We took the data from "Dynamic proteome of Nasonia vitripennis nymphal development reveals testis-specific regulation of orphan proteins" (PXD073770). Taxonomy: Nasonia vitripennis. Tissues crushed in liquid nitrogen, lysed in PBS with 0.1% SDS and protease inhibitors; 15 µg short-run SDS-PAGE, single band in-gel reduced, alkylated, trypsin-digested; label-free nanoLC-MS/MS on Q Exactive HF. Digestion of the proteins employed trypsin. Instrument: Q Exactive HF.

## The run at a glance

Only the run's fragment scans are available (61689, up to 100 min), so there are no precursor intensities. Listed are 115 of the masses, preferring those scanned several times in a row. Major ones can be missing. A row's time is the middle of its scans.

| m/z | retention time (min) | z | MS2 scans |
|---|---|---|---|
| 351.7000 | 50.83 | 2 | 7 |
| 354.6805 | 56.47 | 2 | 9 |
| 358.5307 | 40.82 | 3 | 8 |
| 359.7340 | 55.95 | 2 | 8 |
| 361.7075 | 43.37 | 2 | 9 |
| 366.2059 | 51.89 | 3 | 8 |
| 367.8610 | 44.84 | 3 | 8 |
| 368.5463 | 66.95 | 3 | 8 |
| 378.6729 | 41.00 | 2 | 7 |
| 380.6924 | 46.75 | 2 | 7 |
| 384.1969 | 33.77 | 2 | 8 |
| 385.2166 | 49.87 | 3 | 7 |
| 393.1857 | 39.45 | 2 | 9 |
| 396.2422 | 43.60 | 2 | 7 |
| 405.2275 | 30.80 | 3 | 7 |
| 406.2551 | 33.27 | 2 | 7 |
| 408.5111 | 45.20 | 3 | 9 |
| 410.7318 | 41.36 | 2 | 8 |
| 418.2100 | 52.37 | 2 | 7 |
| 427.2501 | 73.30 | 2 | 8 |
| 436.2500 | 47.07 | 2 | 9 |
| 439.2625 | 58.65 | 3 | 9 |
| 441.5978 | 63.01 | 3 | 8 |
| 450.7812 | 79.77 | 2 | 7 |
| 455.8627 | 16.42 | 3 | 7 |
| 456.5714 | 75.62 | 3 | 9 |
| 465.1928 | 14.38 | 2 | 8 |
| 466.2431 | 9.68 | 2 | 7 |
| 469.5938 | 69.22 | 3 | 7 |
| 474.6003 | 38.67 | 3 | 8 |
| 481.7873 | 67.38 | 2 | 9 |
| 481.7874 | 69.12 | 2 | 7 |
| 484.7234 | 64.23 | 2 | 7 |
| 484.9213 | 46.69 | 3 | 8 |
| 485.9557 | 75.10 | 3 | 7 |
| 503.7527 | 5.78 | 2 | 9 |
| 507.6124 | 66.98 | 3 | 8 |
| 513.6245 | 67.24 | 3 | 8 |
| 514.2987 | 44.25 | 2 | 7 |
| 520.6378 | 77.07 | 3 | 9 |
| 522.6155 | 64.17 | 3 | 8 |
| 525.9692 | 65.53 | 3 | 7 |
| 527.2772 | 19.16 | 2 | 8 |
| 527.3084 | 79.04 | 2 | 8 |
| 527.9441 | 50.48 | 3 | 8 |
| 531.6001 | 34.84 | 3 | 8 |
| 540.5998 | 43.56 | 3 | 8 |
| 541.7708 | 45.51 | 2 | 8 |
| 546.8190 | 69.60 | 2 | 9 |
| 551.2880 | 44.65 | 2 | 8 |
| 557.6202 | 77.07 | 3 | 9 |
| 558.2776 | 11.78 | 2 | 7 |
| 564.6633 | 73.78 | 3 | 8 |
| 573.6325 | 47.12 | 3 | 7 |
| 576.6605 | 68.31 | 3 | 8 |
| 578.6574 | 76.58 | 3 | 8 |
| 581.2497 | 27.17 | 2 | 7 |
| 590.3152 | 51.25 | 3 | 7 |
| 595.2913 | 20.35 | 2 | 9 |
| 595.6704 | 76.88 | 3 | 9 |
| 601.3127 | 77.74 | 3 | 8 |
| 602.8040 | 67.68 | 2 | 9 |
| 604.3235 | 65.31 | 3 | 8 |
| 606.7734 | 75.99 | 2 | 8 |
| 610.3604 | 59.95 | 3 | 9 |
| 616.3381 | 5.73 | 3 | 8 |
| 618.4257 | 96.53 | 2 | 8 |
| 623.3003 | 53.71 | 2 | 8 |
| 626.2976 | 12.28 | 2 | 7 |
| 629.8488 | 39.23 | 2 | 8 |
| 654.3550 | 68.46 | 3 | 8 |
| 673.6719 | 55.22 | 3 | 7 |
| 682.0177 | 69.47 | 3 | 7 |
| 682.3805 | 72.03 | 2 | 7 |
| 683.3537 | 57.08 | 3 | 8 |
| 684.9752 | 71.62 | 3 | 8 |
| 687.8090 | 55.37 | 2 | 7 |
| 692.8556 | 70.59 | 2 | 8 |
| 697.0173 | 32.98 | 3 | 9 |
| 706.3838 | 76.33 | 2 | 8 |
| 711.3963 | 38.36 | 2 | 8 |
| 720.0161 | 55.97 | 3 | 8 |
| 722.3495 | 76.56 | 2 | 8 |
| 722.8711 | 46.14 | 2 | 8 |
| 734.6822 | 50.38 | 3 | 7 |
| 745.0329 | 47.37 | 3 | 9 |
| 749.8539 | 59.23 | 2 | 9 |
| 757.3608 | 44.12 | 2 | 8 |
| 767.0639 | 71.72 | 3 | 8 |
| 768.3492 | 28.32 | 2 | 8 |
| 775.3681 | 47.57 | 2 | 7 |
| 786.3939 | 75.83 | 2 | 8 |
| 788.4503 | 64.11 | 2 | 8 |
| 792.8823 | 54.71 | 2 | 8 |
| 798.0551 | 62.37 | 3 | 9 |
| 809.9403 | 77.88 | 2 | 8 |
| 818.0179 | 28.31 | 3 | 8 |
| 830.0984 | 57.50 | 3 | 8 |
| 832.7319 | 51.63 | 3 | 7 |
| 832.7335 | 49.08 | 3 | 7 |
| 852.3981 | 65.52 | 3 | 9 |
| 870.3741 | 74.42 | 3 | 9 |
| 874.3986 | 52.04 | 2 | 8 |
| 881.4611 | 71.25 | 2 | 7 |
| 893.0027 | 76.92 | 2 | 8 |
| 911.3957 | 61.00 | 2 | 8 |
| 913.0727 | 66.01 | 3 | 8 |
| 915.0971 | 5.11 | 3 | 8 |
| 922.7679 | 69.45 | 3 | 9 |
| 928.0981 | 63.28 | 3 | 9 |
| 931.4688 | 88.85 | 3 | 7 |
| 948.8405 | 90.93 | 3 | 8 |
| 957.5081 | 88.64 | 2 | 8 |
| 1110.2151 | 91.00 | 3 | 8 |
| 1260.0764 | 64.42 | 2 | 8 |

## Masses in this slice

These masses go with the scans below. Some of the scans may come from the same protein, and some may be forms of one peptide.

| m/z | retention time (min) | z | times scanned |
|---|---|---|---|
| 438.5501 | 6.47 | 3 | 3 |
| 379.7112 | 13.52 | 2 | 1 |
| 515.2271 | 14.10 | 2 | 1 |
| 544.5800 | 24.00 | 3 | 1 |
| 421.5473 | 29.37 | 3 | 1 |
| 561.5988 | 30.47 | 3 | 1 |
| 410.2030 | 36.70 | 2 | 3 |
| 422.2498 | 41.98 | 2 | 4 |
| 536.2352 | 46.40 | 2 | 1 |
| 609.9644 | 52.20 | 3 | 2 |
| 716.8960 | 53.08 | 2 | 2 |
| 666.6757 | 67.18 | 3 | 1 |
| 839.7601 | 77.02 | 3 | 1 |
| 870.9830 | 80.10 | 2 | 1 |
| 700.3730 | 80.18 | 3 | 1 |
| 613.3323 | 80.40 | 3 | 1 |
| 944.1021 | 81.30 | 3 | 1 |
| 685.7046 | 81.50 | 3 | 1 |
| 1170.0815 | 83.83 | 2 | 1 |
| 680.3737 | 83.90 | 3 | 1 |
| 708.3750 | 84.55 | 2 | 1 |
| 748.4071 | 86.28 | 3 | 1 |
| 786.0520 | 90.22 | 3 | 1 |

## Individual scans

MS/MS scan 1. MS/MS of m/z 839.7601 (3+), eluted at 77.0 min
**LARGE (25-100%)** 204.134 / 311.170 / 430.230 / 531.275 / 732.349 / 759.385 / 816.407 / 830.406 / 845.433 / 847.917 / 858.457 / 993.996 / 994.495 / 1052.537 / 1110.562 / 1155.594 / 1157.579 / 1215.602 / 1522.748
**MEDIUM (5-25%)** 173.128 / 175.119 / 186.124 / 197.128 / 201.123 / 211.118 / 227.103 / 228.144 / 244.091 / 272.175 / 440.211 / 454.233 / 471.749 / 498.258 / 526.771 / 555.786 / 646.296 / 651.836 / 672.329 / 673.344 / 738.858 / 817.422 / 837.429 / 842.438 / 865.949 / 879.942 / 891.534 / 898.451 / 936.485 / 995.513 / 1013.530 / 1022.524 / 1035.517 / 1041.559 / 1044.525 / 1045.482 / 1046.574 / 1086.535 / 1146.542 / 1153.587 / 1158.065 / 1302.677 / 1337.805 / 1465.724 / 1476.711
Ranking: {"ARPEFMLPVNFYGHVIDTPEGK": 0.99}
Protein: Alpha-1,4 glucan phosphorylase (100117812, A0A7M7H8P1)
Fragment annotation: 186.124 -> y2-H2O, 197.128 -> int. PV, 204.134 -> y2, 211.118 -> b2-NH3, 227.103 -> int. PE, 228.144 -> b2, 311.170 -> int. PVN, 430.230 -> y4, 471.749 -> b8++, 498.258 -> y9++, 526.771 -> y10++, 531.275 -> y5, 646.296 -> y6, 651.836 -> b11++, 732.349 -> b6, 738.858 -> y13++, 759.385 -> y7, 830.406 -> b14++, 845.433 -> b7, 858.457 -> y8, 879.942 -> b15++, 936.485 -> b16++, 993.996 -> b17++, 994.495 -> b17++ iso1, 995.513 -> y9, 1035.517 -> y10-NH3, 1041.559 -> b9, 1044.525 -> b18++, 1052.537 -> y10, 1155.594 -> b10, 1157.579 -> b20++, 1215.602 -> y11, 1302.677 -> b11, 1465.724 -> b12, 1476.711 -> y13, 1522.748 -> b13

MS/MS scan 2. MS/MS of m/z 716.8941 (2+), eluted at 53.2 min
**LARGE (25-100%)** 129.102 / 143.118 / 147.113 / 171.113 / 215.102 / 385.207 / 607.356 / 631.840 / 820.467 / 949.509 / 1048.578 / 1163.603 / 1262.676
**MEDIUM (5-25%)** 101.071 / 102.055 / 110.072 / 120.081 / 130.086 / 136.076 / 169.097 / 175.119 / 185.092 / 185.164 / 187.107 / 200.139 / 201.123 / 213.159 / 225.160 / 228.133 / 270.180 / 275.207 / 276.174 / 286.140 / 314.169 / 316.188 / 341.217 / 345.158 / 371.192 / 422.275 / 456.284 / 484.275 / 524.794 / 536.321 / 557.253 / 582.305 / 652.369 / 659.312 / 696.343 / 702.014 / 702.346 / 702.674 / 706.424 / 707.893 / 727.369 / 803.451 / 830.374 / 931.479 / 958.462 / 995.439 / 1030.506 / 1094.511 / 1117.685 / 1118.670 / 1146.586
Ranking: {"GIVDVENVANFKK": 0.99}
Protein: Alpha-1,4 glucan phosphorylase (100117812, A0A7M7H8P1)
Fragment annotation: 102.055 -> E immonium, 120.081 -> F immonium, 129.102 -> y1-H2O, 130.086 -> y1-NH3, 143.118 -> a2, 147.113 -> y1, 171.113 -> b2, 185.164 -> int. IV-CO, 187.107 -> int. VD-CO, 213.159 -> int. IV, 215.102 -> int. VD, 270.180 -> b3, 275.207 -> y2, 314.169 -> int. VDV, 385.207 -> b4, 422.275 -> y3, 456.284 -> a5, 484.275 -> b5, 524.794 -> y9++, 536.321 -> y4, 582.305 -> y10++, 607.356 -> y5, 631.840 -> y11++, 706.424 -> y6, 707.893 -> prec-H2O++, 820.467 -> y7, 949.509 -> y8, 1048.578 -> y9, 1146.586 -> y10-NH3, 1163.603 -> y10, 1262.676 -> y11

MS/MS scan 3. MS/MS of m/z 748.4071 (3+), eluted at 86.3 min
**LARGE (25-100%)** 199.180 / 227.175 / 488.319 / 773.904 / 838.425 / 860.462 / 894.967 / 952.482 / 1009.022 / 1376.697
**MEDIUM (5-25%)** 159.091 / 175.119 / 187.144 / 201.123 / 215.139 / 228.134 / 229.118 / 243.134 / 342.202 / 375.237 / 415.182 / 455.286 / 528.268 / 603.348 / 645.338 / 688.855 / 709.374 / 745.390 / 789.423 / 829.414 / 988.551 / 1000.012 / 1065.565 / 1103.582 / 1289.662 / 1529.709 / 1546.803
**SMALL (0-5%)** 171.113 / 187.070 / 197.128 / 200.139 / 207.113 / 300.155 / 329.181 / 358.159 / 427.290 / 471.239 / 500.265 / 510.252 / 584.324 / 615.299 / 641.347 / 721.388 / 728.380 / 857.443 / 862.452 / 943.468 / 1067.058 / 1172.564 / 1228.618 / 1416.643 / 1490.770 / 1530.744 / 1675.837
Ranking: {"ILIDIEGLSWDKAWDITVR": 0.99}
Protein: Alpha-1,4 glucan phosphorylase (100117812, A0A7M7H8P1)
Fragment annotation: 159.091 -> W immonium, 171.113 -> int. GL, 175.119 -> y1, 187.070 -> int. EG, 187.144 -> int. IT-CO, 197.128 -> int. IT-H2O, 199.180 -> a2, 200.139 -> int. KA, 201.123 -> int. LS, 215.139 -> int. IT, 227.175 -> b2, 229.118 -> int. ID, 243.134 -> int. IE, 300.155 -> int. IEG, 342.202 -> int. LID, 358.159 -> int. DIE, 375.237 -> y3, 415.182 -> int. DIEG, 427.290 -> a4, 455.286 -> b4, 488.319 -> y4, 603.348 -> y5, 645.338 -> y10++, 688.855 -> y11++, 745.390 -> y12++, 773.904 -> y13++, 789.423 -> y6, 829.414 -> y14-H2O++, 838.425 -> y14++, 860.462 -> y7, 894.967 -> y15++, 943.468 -> y16-H2O++, 952.482 -> y16++, 988.551 -> y8, 1000.012 -> y17-H2O++, 1009.022 -> y17++, 1065.565 -> y18++, 1103.582 -> y9, 1289.662 -> y10, 1376.697 -> y11, 1546.803 -> y13, 1675.837 -> y14

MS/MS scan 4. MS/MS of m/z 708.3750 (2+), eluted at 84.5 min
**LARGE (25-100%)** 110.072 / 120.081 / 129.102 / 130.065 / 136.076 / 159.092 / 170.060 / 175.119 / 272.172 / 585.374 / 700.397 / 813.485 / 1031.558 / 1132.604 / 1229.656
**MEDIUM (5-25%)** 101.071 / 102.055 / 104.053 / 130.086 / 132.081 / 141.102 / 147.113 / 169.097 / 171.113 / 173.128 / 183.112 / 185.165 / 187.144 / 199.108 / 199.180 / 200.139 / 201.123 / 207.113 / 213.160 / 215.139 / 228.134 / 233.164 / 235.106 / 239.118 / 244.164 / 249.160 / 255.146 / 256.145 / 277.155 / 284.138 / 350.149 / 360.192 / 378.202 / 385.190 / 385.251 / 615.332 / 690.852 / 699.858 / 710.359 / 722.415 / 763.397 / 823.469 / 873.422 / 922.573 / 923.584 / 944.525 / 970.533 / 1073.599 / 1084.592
Ranking: {"WPTSMLDSILPR": 0.90}
Protein: Alpha-1,4 glucan phosphorylase (100117812, A0A7M7H8P1)
Fragment annotation: 104.053 -> M immonium, 159.092 -> W immonium, 175.119 -> y1, 255.146 -> y2-NH3, 256.145 -> a2, 272.172 -> y2, 284.138 -> b2, 385.190 -> b3, 385.251 -> y3, 585.374 -> y5, 615.332 -> y11++, 699.858 -> prec-NH3++, 700.397 -> y6, 813.485 -> y7, 944.525 -> y8, 1031.558 -> y9, 1132.604 -> y10, 1229.656 -> y11

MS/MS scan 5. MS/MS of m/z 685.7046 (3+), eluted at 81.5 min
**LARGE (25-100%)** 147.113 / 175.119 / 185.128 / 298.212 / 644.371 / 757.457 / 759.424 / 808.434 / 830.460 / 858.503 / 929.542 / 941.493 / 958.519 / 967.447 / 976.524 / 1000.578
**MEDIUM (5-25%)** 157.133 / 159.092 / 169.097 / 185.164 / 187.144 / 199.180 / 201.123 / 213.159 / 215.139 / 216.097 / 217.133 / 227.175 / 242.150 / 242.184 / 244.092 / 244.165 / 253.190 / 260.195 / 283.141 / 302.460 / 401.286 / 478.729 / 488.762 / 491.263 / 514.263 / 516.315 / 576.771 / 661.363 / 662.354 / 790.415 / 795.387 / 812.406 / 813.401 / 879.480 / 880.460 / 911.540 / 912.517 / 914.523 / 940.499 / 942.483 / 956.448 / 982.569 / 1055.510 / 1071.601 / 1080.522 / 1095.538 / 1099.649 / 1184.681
Ranking: {"LKQEYFM[Oxidation]VAATLQDIIR": 0.99}
Protein: Alpha-1,4 glucan phosphorylase (100117812, A0A7M7H8P1)
Fragment annotation: 175.119 -> y1, 242.150 -> int. VAA, 242.184 -> b2, 401.286 -> y3, 478.729 -> b7++, 516.315 -> y4, 644.371 -> y5, 662.354 -> b5, 757.457 -> y6, 858.503 -> y7, 911.540 -> y8-H2O, 912.517 -> y8-NH3, 929.542 -> y8, 956.448 -> b7, 982.569 -> y9-H2O, 1000.578 -> y9, 1055.510 -> b8, 1099.649 -> y10
Probable co-eluting peptide: LALLQAAELADIK (2+, m/z 684.91): 147.113 -> y1, 185.128 -> b2, 260.195 -> y2, 298.212 -> b3, 759.424 -> y7, 830.460 -> y8, 958.519 -> y9, 1071.601 -> y10, 1184.681 -> y11

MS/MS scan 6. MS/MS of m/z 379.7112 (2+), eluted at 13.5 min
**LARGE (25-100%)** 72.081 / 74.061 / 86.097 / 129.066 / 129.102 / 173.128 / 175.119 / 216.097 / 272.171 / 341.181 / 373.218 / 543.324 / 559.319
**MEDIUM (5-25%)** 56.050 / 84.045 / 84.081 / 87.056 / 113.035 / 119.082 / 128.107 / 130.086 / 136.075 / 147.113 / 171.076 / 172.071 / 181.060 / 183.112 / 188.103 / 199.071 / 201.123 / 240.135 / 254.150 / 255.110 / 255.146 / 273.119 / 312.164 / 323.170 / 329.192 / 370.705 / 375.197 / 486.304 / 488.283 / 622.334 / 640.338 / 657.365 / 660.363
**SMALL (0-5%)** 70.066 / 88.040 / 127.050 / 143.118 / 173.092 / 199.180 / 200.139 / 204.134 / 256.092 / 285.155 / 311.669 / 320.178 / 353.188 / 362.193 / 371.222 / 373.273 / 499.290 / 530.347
Ranking: {"TNGITPR": 0.99}
Protein: Alpha-1,4 glucan phosphorylase (100117812, A0A7M7H8P1)
Fragment annotation: 70.066 -> P immonium, 74.061 -> a1, 86.097 -> L/I immonium, 87.056 -> N immonium, 172.071 -> int. NG, 175.119 -> y1, 188.103 -> a2, 199.071 -> b2-NH3, 216.097 -> b2, 255.110 -> b3-H2O, 255.146 -> y2-NH3, 256.092 -> b3-NH3, 272.171 -> y2, 273.119 -> b3, 285.155 -> int. NGI, 320.178 -> y6-H2O++, 370.705 -> prec-H2O++, 373.218 -> y3, 486.304 -> y4, 543.324 -> y5, 640.338 -> y6-NH3, 657.365 -> y6

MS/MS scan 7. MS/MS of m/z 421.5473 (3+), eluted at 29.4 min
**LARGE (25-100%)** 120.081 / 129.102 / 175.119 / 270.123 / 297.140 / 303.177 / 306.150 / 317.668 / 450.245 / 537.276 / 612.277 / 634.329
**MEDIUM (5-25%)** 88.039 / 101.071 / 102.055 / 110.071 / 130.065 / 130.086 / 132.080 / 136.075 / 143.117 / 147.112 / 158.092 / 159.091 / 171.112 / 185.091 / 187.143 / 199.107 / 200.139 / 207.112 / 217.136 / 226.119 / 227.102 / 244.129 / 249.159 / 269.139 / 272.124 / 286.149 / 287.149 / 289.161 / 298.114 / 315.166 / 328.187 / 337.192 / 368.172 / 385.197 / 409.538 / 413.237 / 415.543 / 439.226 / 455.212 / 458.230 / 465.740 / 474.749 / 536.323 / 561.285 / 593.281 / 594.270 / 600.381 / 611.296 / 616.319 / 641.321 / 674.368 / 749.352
Ranking: {"QWAKDPSFQR": 0.99}
Protein: Alpha-1,4 glucan phosphorylase (100117812, A0A7M7H8P1)
Fragment annotation: 88.039 -> D immonium, 101.071 -> a1, 120.081 -> F immonium, 158.092 -> y1-NH3, 159.091 -> W immonium, 175.119 -> y1, 185.091 -> int. PS, 200.139 -> int. AK, 244.129 -> int. KD, 269.139 -> y4++, 286.149 -> y2-NH3, 287.149 -> a2, 298.114 -> b2-NH3, 303.177 -> y2, 306.150 -> b5-H2O++, 315.166 -> int. AKD, 317.668 -> y5++, 368.172 -> b3-H2O, 415.543 -> prec-H2O+++, 439.226 -> y7++, 450.245 -> y3, 465.740 -> y8-H2O++, 474.749 -> y8++, 537.276 -> y4, 611.296 -> b5-H2O, 612.277 -> b5-NH3, 616.319 -> y5-H2O, 634.329 -> y5, 749.352 -> y6

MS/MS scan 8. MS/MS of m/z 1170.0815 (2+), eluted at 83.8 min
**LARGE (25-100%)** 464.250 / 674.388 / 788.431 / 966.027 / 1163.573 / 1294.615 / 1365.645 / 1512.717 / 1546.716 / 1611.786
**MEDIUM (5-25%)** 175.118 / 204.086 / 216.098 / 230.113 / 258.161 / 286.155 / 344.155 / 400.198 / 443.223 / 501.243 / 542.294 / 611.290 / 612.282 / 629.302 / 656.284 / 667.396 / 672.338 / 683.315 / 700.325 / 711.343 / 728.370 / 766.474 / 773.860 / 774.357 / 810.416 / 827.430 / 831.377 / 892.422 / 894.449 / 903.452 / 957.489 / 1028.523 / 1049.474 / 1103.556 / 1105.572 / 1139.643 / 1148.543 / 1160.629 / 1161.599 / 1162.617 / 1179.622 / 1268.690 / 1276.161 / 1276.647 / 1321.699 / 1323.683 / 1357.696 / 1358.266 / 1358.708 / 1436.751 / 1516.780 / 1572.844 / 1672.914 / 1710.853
Ranking: {"WVNTQVVFAMPYDNPIPGYK": 0.99}
Protein: Alpha-1,4 glucan phosphorylase (100117812, A0A7M7H8P1)
Fragment annotation: 216.098 -> int. NT, 230.113 -> int. TQ, 258.161 -> a2, 286.155 -> b2, 344.155 -> int. NTQ, 400.198 -> b3, 443.223 -> int. VNTQ, 464.250 -> y4, 501.243 -> b4, 611.290 -> b5-H2O, 612.282 -> b5-NH3, 629.302 -> b5, 674.388 -> y6, 700.325 -> int. PYDNPI, 711.343 -> b6-NH3, 728.370 -> b6, 788.431 -> y7, 810.416 -> b7-NH3, 827.430 -> b7, 903.452 -> y8, 957.489 -> b8-NH3, 1028.523 -> b9-NH3, 1163.573 -> y10, 1294.615 -> y11, 1365.645 -> y12, 1512.717 -> y13, 1611.786 -> y14, 1710.853 -> y15

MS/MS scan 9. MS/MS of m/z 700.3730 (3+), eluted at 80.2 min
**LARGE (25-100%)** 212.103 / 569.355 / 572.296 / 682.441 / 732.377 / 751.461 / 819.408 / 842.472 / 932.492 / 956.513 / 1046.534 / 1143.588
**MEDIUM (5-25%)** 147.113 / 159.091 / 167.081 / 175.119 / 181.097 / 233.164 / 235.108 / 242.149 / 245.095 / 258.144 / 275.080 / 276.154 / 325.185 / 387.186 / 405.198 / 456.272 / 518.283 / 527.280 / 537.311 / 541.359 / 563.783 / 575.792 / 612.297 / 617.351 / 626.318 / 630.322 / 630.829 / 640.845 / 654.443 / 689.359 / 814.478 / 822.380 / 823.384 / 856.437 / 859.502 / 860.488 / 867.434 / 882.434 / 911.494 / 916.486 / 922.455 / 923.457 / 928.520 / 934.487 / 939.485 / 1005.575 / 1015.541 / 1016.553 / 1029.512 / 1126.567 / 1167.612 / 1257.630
Ranking: {"RWLLLC[Carbamidomethyl]NPNLSDVIEEK": 0.99}
Protein: Alpha-1,4 glucan phosphorylase (100117812, A0A7M7H8P1)
Fragment annotation: 147.113 -> y1, 159.091 -> W immonium, 212.103 -> int. NP, 258.144 -> y2-H2O, 275.080 -> int. C[Carbamidomethyl]N, 276.154 -> y2, 325.185 -> int. PNL, 387.186 -> y3-H2O, 405.198 -> y3, 456.272 -> b3, 518.283 -> y4, 541.359 -> a4, 563.783 -> y10-NH3++, 569.355 -> b4, 572.296 -> y10++, 575.792 -> b9-NH3++, 617.351 -> y5, 626.318 -> int. PNLSDV, 640.845 -> b10++, 654.443 -> a5, 682.441 -> b5, 732.377 -> y6, 814.478 -> a6, 819.408 -> y7, 842.472 -> b6, 928.520 -> a7, 932.492 -> y8, 939.485 -> b7-NH3, 956.513 -> b7, 1029.512 -> y9-NH3, 1046.534 -> y9, 1126.567 -> y10-NH3, 1143.588 -> y10, 1167.612 -> b9, 1257.630 -> y11

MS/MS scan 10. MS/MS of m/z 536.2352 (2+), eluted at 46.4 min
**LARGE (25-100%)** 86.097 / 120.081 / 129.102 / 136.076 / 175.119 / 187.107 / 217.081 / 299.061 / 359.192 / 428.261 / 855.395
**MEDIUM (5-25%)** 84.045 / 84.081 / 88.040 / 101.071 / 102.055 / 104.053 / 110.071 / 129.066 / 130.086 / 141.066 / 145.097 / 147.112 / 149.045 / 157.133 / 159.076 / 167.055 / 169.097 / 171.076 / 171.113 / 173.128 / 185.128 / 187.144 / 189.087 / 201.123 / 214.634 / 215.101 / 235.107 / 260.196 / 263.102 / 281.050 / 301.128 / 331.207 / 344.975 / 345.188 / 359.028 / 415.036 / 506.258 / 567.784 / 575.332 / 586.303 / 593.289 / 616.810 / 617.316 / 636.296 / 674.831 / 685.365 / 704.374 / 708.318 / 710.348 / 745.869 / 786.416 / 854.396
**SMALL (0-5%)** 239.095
Ranking: {"TDFDSFPDK": 0.99}
Protein: Alpha-1,4 glucan phosphorylase (100117812, A0A7M7H8P1)
Fragment annotation: 84.081 -> K-NH3 immonium, 88.040 -> D immonium, 120.081 -> F immonium, 129.102 -> y1-H2O, 130.086 -> y1-NH3, 147.112 -> y1, 189.087 -> a2, 217.081 -> b2, 359.192 -> y3, 506.258 -> y4, 593.289 -> y5, 708.318 -> y6

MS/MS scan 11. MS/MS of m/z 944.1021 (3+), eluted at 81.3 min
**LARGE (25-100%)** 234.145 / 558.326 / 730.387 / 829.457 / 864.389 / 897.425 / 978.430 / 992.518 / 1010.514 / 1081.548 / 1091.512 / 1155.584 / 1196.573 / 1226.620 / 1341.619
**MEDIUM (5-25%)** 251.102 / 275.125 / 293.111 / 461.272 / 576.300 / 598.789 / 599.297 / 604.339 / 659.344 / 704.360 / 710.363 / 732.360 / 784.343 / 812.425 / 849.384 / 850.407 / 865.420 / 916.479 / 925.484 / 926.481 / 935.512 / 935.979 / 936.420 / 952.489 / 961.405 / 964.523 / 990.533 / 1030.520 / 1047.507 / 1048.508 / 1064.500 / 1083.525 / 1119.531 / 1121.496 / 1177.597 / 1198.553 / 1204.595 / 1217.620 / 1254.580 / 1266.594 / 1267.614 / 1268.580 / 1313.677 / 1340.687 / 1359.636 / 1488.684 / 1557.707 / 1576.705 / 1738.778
Ranking: {"WDRYYLLADYESYINC[Carbamidomethyl]QDQVSK selected as M+1": 0.99}
Protein: Alpha-1,4 glucan phosphorylase (100117812, A0A7M7H8P1)
Fragment annotation: 234.145 -> y2, 251.102 -> int. SY, 461.272 -> y4, 576.300 -> y5, 598.789 -> b9++, 704.360 -> y6, 784.343 -> b5, 864.389 -> y7, 897.425 -> b6, 961.405 -> y8-NH3, 978.430 -> y8, 1010.514 -> b7, 1081.548 -> b8, 1091.512 -> y9, 1196.573 -> b9, 1254.580 -> y10, 1341.619 -> y11, 1359.636 -> b10, 1488.684 -> b11, 1557.707 -> b12-H2O, 1738.778 -> b13

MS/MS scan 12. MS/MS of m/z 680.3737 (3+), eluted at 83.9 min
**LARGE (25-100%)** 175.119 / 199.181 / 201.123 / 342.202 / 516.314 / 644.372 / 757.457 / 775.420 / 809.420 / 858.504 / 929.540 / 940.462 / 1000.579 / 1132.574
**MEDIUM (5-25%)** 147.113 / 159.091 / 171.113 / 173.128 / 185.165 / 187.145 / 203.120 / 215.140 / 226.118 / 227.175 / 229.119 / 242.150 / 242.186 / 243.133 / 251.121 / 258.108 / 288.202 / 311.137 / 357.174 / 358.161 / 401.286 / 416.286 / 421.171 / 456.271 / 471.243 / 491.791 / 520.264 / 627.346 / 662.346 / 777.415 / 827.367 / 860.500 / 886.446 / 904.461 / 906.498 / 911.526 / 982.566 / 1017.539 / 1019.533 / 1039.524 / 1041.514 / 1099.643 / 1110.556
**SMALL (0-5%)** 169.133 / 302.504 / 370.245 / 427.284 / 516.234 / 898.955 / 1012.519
Compared with scan 5, the neutral mass is about 15.99 Da lighter. The peaks in common include that scan's y3, y4, y5, y6, y7, y8, y9 and y10. Moved by the same mass: that scan's b7 to 940.462, b8 to 1039.524.
Ranking: {"LKQEYFMVAATLQDIIR": 0.99}
Protein: Alpha-1,4 glucan phosphorylase (100117812, A0A7M7H8P1)
Fragment annotation: 171.113 -> int. VA, 175.119 -> y1, 187.145 -> int. TL-CO, 201.123 -> int. DI-CO, 215.140 -> int. TL, 229.119 -> int. DI, 242.150 -> int. LQ, 242.186 -> b2, 258.108 -> int. QE, 288.202 -> y2, 311.137 -> int. YF, 357.174 -> int. LQD, 370.245 -> b3, 401.286 -> y3, 421.171 -> int. QEY, 456.271 -> y8-H2O++, 491.791 -> y9-H2O++, 516.314 -> y4, 520.264 -> b8++, 627.346 -> y5-NH3, 644.372 -> y5, 662.346 -> b5, 757.457 -> y6, 809.420 -> b6, 858.504 -> y7, 911.526 -> y8-H2O, 929.540 -> y8, 940.462 -> b7, 982.566 -> y9-H2O, 1000.579 -> y9, 1039.524 -> b8, 1099.643 -> y10, 1110.556 -> b9
Probable co-eluting peptide: LLDIEPMMGVLK (2+, m/z 679.87): 147.113 -> y1, 227.175 -> b2, 342.202 -> b3, 416.286 -> y4, 775.420 -> y7, 904.461 -> y8, 1132.574 -> y10

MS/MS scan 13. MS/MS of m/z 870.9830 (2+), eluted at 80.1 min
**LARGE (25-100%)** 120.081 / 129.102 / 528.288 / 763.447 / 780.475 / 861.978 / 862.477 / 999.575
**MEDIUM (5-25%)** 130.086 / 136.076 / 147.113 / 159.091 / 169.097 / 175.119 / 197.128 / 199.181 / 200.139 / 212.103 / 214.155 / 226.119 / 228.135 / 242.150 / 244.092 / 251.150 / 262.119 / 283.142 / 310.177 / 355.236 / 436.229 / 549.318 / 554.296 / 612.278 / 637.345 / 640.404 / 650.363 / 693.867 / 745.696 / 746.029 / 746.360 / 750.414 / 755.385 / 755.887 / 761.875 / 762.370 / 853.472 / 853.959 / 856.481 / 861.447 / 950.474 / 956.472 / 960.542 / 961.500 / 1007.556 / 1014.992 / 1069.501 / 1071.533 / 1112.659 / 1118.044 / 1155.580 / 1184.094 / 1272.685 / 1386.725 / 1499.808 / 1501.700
Ranking: {"QLLNC[Carbamidomethyl]LHVITLFNR": 0.99}
Protein: Alpha-1,4 glucan phosphorylase (100117812, A0A7M7H8P1)
Fragment annotation: 120.081 -> F immonium, 175.119 -> y1, 200.139 -> int. LN-CO, 214.155 -> a2, 228.135 -> int. LN, 242.150 -> b2, 251.150 -> int. LH, 262.119 -> int. FN, 355.236 -> b3, 436.229 -> y3, 549.318 -> y4, 612.278 -> b5-NH3, 650.363 -> y5, 693.867 -> y11++, 750.414 -> y12++, 763.447 -> y6, 861.447 -> b7-H2O, 861.978 -> prec-H2O++, 862.477 -> prec-NH3++, 961.500 -> b8-NH3, 999.575 -> y8, 1112.659 -> y9, 1272.685 -> y10, 1386.725 -> y11, 1499.808 -> y12

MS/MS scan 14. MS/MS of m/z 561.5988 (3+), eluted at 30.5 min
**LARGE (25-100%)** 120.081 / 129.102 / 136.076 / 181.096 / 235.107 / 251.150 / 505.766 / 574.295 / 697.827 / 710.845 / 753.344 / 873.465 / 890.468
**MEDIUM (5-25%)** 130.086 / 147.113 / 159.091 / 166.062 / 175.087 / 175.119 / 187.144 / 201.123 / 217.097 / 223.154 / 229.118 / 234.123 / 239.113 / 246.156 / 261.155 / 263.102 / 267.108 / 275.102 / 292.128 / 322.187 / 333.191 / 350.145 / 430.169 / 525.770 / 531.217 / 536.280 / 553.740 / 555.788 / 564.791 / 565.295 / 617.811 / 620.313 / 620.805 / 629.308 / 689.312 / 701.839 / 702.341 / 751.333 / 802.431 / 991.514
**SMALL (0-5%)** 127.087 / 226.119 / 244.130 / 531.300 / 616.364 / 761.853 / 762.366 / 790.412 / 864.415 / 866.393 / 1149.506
Ranking: {"DFYEHTPEKFQNK": 0.99}
Protein: Alpha-1,4 glucan phosphorylase (100117812, A0A7M7H8P1)
Fragment annotation: 120.081 -> F immonium, 129.102 -> y1-H2O, 130.086 -> y1-NH3, 136.076 -> Y immonium, 147.113 -> y1, 235.107 -> a2, 244.130 -> y2-NH3, 261.155 -> y2, 263.102 -> b2, 430.169 -> int. YEH, 531.217 -> int. YEHT, 536.280 -> y4, 555.788 -> y9-H2O++, 564.791 -> y9++, 565.295 -> y9++ iso1, 620.313 -> y10-H2O++, 620.805 -> y10-NH3++, 629.308 -> y10++, 701.839 -> y11-H2O++, 702.341 -> y11-NH3++, 710.845 -> y11++, 890.468 -> y7, 991.514 -> y8
Probable co-eluting peptide: LHAADQDILK (2+, m/z 562.31): 251.150 -> b2, 322.187 -> b3, 616.364 -> y5, 751.333 -> b7, 802.431 -> y7, 864.415 -> b8, 873.465 -> y8

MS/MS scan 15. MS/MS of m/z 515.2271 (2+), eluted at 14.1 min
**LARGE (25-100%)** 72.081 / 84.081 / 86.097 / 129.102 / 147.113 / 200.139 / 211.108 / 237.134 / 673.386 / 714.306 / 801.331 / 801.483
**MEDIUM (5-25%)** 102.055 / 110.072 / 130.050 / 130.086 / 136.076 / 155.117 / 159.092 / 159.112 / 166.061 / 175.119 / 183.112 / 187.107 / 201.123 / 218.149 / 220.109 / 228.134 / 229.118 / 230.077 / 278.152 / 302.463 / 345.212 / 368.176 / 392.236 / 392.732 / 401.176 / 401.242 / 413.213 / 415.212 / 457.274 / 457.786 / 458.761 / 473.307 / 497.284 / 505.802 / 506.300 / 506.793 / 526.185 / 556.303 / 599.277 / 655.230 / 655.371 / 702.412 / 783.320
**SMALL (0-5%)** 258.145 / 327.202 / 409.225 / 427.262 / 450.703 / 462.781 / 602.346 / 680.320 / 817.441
Ranking: {"[Acetyl]-SVSDADHEK": 0.99}
Protein: Alpha-1,4 glucan phosphorylase (100117812, A0A7M7H8P1)
Fragment annotation: 72.081 -> V immonium, 84.081 -> K-NH3 immonium, 102.055 -> a1, 110.072 -> H immonium, 129.102 -> y1-H2O, 130.050 -> b1, 130.086 -> y1-NH3, 147.113 -> y1, 201.123 -> a2, 211.108 -> b2-H2O, 229.118 -> b2, 258.145 -> y2-H2O, 401.176 -> y7++, 413.213 -> y3, 450.703 -> y8++, 599.277 -> y5, 714.306 -> y6, 783.320 -> y7-H2O, 801.331 -> y7

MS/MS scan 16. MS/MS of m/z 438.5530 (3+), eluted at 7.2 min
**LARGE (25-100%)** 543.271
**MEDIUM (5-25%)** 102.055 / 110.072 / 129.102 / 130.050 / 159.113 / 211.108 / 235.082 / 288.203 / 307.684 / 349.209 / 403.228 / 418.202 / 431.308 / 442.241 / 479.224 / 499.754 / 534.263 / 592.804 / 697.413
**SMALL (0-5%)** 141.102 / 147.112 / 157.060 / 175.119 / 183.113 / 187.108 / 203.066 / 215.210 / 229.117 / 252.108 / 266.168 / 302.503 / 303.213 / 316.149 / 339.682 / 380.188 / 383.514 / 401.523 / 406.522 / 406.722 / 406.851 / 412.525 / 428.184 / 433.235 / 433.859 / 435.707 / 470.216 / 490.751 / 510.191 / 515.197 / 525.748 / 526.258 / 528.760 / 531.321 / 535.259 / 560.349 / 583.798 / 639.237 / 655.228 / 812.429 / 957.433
Against scan 15, the neutral mass is about 284.20 Da heavier. Recurring here: scan 15's b1, b2 and y1. Moved by the same mass, divided by the ion's charge: that scan's y3 to 697.413 (y5 here), y7++ to 543.271 (y9++ here), y8++ to 592.804 (y10++ here).
Ranking: {"[Acetyl]-SVSDADHEKRK": 0.99}
Protein: Alpha-1,4 glucan phosphorylase (100117812, A0A7M7H8P1)
Fragment annotation: 102.055 -> a1, 110.072 -> H immonium, 129.102 -> y1-H2O, 130.050 -> b1, 147.112 -> y1, 159.113 -> int. VS-CO, 187.108 -> int. VS, 203.066 -> int. SD, 211.108 -> b2-H2O, 229.117 -> b2, 303.213 -> y2, 316.149 -> b3, 349.209 -> y5++, 406.722 -> y6++, 431.308 -> y3, 433.235 -> y7-H2O++, 442.241 -> y7++, 490.751 -> y8-H2O++, 499.754 -> y8++, 534.263 -> y9-H2O++, 543.271 -> y9++, 560.349 -> y4, 583.798 -> y10-H2O++, 592.804 -> y10++, 697.413 -> y5, 812.429 -> y6

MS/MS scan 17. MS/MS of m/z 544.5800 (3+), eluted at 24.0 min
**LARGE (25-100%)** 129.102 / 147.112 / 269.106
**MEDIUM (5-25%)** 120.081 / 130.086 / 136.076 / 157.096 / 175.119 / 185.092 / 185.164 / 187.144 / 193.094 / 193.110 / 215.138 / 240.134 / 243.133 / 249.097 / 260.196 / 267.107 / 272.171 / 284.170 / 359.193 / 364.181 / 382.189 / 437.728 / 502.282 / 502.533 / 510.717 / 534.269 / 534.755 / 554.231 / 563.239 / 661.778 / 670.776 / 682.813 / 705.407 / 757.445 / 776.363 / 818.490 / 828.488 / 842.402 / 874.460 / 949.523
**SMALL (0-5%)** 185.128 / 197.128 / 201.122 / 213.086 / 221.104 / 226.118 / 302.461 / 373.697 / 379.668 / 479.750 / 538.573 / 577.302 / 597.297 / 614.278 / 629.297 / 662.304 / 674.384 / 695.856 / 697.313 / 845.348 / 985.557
Ranking: {"EHHRTDFDSFPDK selected as M+1": 0.80}
Protein: Alpha-1,4 glucan phosphorylase (100117812, A0A7M7H8P1), if the peptide is right
Fragment annotation: 120.081 -> F immonium, 129.102 -> y1-H2O, 130.086 -> y1-NH3, 147.112 -> y1, 249.097 -> b2-H2O, 267.107 -> b2, 359.193 -> y3, 379.668 -> b6-H2O++, 510.717 -> b8-H2O++, 538.573 -> prec-NH3+++, 554.231 -> b9-H2O++, 563.239 -> b9++, 614.278 -> y10++, 682.813 -> y11++

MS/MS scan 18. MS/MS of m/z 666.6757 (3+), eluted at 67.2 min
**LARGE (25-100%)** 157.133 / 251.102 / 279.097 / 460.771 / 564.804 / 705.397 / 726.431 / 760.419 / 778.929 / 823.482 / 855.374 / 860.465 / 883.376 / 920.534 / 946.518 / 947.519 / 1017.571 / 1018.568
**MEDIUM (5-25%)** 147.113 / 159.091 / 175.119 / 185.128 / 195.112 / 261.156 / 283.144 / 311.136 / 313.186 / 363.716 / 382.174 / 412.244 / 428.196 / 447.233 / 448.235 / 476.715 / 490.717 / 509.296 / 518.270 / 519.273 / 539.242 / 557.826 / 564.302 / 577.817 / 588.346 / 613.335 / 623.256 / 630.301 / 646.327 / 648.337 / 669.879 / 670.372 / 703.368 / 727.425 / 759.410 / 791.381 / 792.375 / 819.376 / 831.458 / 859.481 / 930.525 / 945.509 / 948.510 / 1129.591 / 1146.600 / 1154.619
Ranking: {"DYYFALAHSVKDNLVSR": 0.99}
Protein: Alpha-1,4 glucan phosphorylase (100117812, A0A7M7H8P1)
Fragment annotation: 175.119 -> y1, 251.102 -> a2, 279.097 -> b2, 382.174 -> int. YFA, 509.296 -> y9++, 577.817 -> y10++, 588.346 -> y5, 613.335 -> y11++, 648.337 -> b11++, 669.879 -> y12++, 703.368 -> y6, 705.397 -> y13++, 778.929 -> y14++, 831.458 -> y7, 860.465 -> y15++, 930.525 -> y8, 1017.571 -> y9, 1018.568 -> y9 iso1, 1154.619 -> y10
Probable co-eluting peptide: M[Oxidation]FGRDPYPPPPPPPFLR (3+, m/z 666.34): 623.256 -> b5, 726.431 -> y6, 823.482 -> y7, 883.376 -> b7, 920.534 -> y8

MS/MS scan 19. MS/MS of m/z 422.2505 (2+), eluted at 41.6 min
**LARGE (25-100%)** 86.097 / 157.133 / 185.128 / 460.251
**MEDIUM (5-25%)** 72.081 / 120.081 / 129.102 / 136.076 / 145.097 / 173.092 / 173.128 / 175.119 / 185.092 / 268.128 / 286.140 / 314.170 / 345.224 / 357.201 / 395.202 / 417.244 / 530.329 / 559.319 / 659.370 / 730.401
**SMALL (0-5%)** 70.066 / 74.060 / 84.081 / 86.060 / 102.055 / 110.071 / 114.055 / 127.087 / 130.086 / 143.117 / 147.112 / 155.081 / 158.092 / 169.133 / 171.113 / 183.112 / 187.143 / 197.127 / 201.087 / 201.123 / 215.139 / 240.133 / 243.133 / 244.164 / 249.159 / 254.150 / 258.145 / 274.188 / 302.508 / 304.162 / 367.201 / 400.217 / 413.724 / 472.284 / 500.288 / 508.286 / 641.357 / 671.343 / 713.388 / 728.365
Ranking: {"LAEILER": 0.99}
Protein: Alpha-1,4 glucan phosphorylase (100117812, A0A7M7H8P1)
Fragment annotation: 86.097 -> L/I immonium, 102.055 -> E immonium, 157.133 -> a2, 158.092 -> y1-NH3, 173.092 -> int. AE-CO, 175.119 -> y1, 185.128 -> b2, 201.087 -> int. AE, 215.139 -> int. EI-CO, 243.133 -> int. EI, 304.162 -> y2, 314.170 -> b3, 400.217 -> y3-NH3, 417.244 -> y3, 530.329 -> y4, 641.357 -> y5-H2O, 659.370 -> y5, 730.401 -> y6

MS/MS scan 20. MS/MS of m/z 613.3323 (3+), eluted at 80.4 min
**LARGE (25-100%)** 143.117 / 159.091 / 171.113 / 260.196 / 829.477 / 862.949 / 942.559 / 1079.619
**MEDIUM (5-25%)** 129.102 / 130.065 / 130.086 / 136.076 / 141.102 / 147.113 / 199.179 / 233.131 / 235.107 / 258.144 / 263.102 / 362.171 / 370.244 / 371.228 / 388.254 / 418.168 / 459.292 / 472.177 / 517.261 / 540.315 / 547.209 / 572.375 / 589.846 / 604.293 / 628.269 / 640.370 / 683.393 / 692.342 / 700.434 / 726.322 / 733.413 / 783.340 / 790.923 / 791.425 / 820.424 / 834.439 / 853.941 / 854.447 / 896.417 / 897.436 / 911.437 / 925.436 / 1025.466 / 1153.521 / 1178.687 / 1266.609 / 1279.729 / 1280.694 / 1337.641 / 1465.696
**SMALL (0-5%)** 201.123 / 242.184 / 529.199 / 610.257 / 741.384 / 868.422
Ranking: {"IGSDWTVHLEQLAQLK": 0.99}
Protein: Alpha-1,4 glucan phosphorylase (100117812, A0A7M7H8P1)
Fragment annotation: 129.102 -> y1-H2O, 130.086 -> y1-NH3, 143.117 -> a2, 147.113 -> y1, 159.091 -> W immonium, 171.113 -> b2, 201.123 -> int. TV, 242.184 -> y2-H2O, 258.144 -> b3, 260.196 -> y2, 370.244 -> y3-H2O, 371.228 -> y3-NH3, 388.254 -> y3, 459.292 -> y4, 540.315 -> y9++, 572.375 -> y5, 589.846 -> y10++, 640.370 -> y11++, 700.434 -> y6, 733.413 -> y12++, 790.923 -> y13++, 791.425 -> y13++ iso1, 829.477 -> y7, 834.439 -> y14++, 853.941 -> y15-H2O++, 854.447 -> y15-H2O++ iso1, 862.949 -> y15++, 896.417 -> b8, 942.559 -> y8, 1079.619 -> y9, 1178.687 -> y10, 1266.609 -> b11, 1279.729 -> y11

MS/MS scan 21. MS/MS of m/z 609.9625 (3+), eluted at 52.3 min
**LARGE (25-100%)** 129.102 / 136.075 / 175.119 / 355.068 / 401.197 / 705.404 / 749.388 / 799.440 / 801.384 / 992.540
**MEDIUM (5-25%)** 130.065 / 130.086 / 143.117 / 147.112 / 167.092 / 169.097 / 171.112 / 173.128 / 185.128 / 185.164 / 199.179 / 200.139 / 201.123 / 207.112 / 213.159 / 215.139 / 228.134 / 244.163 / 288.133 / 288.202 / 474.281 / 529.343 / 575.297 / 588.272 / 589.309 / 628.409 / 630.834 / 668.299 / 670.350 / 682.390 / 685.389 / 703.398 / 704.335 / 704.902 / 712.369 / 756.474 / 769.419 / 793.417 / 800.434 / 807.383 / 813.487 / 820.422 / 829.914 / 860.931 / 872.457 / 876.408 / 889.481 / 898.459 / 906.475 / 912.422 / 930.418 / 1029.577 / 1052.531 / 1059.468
Ranking: {"IKNGEQVEEPDDWLR": 0.90}
Protein: Alpha-1,4 glucan phosphorylase (100117812, A0A7M7H8P1)
Fragment annotation: 175.119 -> y1, 288.202 -> y2, 401.197 -> y6++, 474.281 -> y3, 589.309 -> y4, 670.350 -> b6, 704.335 -> y5, 769.419 -> b7, 801.384 -> y6, 898.459 -> b8, 912.422 -> y7-H2O, 1059.468 -> y8

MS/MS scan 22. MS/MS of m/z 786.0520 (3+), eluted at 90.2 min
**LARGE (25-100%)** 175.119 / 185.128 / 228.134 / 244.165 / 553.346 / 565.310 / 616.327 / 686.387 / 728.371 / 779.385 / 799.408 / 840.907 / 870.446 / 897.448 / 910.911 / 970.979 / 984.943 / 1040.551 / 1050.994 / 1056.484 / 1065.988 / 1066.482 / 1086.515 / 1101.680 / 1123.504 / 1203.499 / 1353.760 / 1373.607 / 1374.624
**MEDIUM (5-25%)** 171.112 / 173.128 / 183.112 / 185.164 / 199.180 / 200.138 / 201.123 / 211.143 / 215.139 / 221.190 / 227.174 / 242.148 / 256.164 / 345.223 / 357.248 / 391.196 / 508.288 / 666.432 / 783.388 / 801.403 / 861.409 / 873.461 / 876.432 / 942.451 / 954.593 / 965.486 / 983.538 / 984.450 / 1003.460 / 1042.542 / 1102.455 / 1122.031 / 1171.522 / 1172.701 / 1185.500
Ranking: {"LAAC[Carbamidomethyl]FLDSMATLGLAAYGYGIR, carrying a sodium ion in place of a proton (+21.982 Da) at an undetermined site": 0.90}
Protein: Alpha-1,4 glucan phosphorylase (100117812, A0A7M7H8P1)
Fragment annotation: 171.112 -> int. LG, 175.119 -> y1, 185.128 -> b2, 215.139 -> int. TL, 242.148 -> int. GLA, 256.164 -> b3, 345.223 -> y3, 391.196 -> int. GYGI, 508.288 -> y4, 565.310 -> y5, 728.371 -> y6, 799.408 -> y7, 840.907 -> y16++, 870.446 -> y8, 897.448 -> y17++, 970.979 -> y18++, 983.538 -> y9, 1040.551 -> y10, 1050.994 -> y19++, 1086.515 -> y20++, 1102.455 -> b10, 1122.031 -> y21++, 1185.500 -> b11-H2O, 1203.499 -> b11, 1373.607 -> b13

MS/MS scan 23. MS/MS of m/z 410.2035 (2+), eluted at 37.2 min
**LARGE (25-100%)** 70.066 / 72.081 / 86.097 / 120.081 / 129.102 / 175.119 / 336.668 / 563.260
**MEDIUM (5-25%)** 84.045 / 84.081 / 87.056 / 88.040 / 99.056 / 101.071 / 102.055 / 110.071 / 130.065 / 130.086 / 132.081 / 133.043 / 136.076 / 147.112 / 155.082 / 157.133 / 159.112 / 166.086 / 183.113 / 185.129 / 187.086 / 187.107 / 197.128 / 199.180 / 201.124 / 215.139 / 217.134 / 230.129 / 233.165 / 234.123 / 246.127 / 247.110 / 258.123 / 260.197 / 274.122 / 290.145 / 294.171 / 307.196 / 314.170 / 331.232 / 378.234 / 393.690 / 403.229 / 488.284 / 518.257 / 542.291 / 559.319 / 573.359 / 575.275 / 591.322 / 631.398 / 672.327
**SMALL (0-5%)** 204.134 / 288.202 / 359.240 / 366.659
Ranking: {"FPGDLDR": 0.99}
Protein: Alpha-1,4 glucan phosphorylase (100117812, A0A7M7H8P1)
Fragment annotation: 70.066 -> P immonium, 86.097 -> L/I immonium, 88.040 -> D immonium, 120.081 -> F immonium, 155.082 -> int. PG, 175.119 -> y1, 217.134 -> a2, 290.145 -> y2, 336.668 -> y6++, 403.229 -> y3, 518.257 -> y4, 575.275 -> y5, 672.327 -> y6

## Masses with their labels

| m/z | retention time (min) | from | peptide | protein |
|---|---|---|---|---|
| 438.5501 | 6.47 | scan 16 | [Acetyl]-SVSDADHEKRK | Alpha-1,4 glucan phosphorylase (A0A7M7H8P1) |
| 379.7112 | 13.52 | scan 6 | TNGITPR | Alpha-1,4 glucan phosphorylase (A0A7M7H8P1) |
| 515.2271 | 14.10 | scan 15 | [Acetyl]-SVSDADHEK | Alpha-1,4 glucan phosphorylase (A0A7M7H8P1) |
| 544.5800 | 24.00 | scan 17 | EHHRTDFDSFPDK selected as M+1 (uncertain) | Alpha-1,4 glucan phosphorylase (A0A7M7H8P1), if the peptide is right |
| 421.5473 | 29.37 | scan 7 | QWAKDPSFQR | Alpha-1,4 glucan phosphorylase (A0A7M7H8P1) |
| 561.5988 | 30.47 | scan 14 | DFYEHTPEKFQNK | Alpha-1,4 glucan phosphorylase (A0A7M7H8P1) |
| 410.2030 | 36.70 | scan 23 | FPGDLDR | Alpha-1,4 glucan phosphorylase (A0A7M7H8P1) |
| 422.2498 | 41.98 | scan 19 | LAEILER | Alpha-1,4 glucan phosphorylase (A0A7M7H8P1) |
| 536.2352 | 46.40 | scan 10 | TDFDSFPDK | Alpha-1,4 glucan phosphorylase (A0A7M7H8P1) |
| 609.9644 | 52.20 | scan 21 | IKNGEQVEEPDDWLR | Alpha-1,4 glucan phosphorylase (A0A7M7H8P1) |
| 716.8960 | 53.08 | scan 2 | GIVDVENVANFKK | Alpha-1,4 glucan phosphorylase (A0A7M7H8P1) |
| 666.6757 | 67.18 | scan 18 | DYYFALAHSVKDNLVSR | Alpha-1,4 glucan phosphorylase (A0A7M7H8P1) |
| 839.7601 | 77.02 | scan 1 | ARPEFMLPVNFYGHVIDTPEGK | Alpha-1,4 glucan phosphorylase (A0A7M7H8P1) |
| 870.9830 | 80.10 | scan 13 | QLLNC[Carbamidomethyl]LHVITLFNR | Alpha-1,4 glucan phosphorylase (A0A7M7H8P1) |
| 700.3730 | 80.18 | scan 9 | RWLLLC[Carbamidomethyl]NPNLSDVIEEK | Alpha-1,4 glucan phosphorylase (A0A7M7H8P1) |
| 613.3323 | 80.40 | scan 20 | IGSDWTVHLEQLAQLK | Alpha-1,4 glucan phosphorylase (A0A7M7H8P1) |
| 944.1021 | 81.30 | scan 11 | WDRYYLLADYESYINC[Carbamidomethyl]QDQVSK selected as M+1 | Alpha-1,4 glucan phosphorylase (A0A7M7H8P1) |
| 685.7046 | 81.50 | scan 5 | LKQEYFM[Oxidation]VAATLQDIIR | Alpha-1,4 glucan phosphorylase (A0A7M7H8P1) |
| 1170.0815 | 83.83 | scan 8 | WVNTQVVFAMPYDNPIPGYK | Alpha-1,4 glucan phosphorylase (A0A7M7H8P1) |
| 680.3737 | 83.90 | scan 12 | LKQEYFMVAATLQDIIR | Alpha-1,4 glucan phosphorylase (A0A7M7H8P1) |
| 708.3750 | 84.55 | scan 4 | WPTSMLDSILPR | Alpha-1,4 glucan phosphorylase (A0A7M7H8P1) |
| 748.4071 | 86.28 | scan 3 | ILIDIEGLSWDKAWDITVR | Alpha-1,4 glucan phosphorylase (A0A7M7H8P1) |
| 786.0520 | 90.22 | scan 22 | LAAC[Carbamidomethyl]FLDSMATLGLAAYGYGIR with a sodium ion in place of a proton (+21.982 Da) (unlocalised) | Alpha-1,4 glucan phosphorylase (A0A7M7H8P1) |

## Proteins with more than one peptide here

- Scans 1, 2, 3, 4, 5, 6, 7, 8, 9, 10, 11, 12, 13, 14, 15, 16, 18, 19, 20, 21, 22 and 23: 21 peptides of Alpha-1,4 glucan phosphorylase (100117812, A0A7M7H8P1). These scans cover residues 2-12, 18-30, 51-67, 140-161, 171-185, 193-214, 216-235, 294-310, 325-333, 353-371, 388-399, 419-425, 471-533, 546-552, 577-590 and 769-790 of its 844 residues. Scan 17 may belong here too.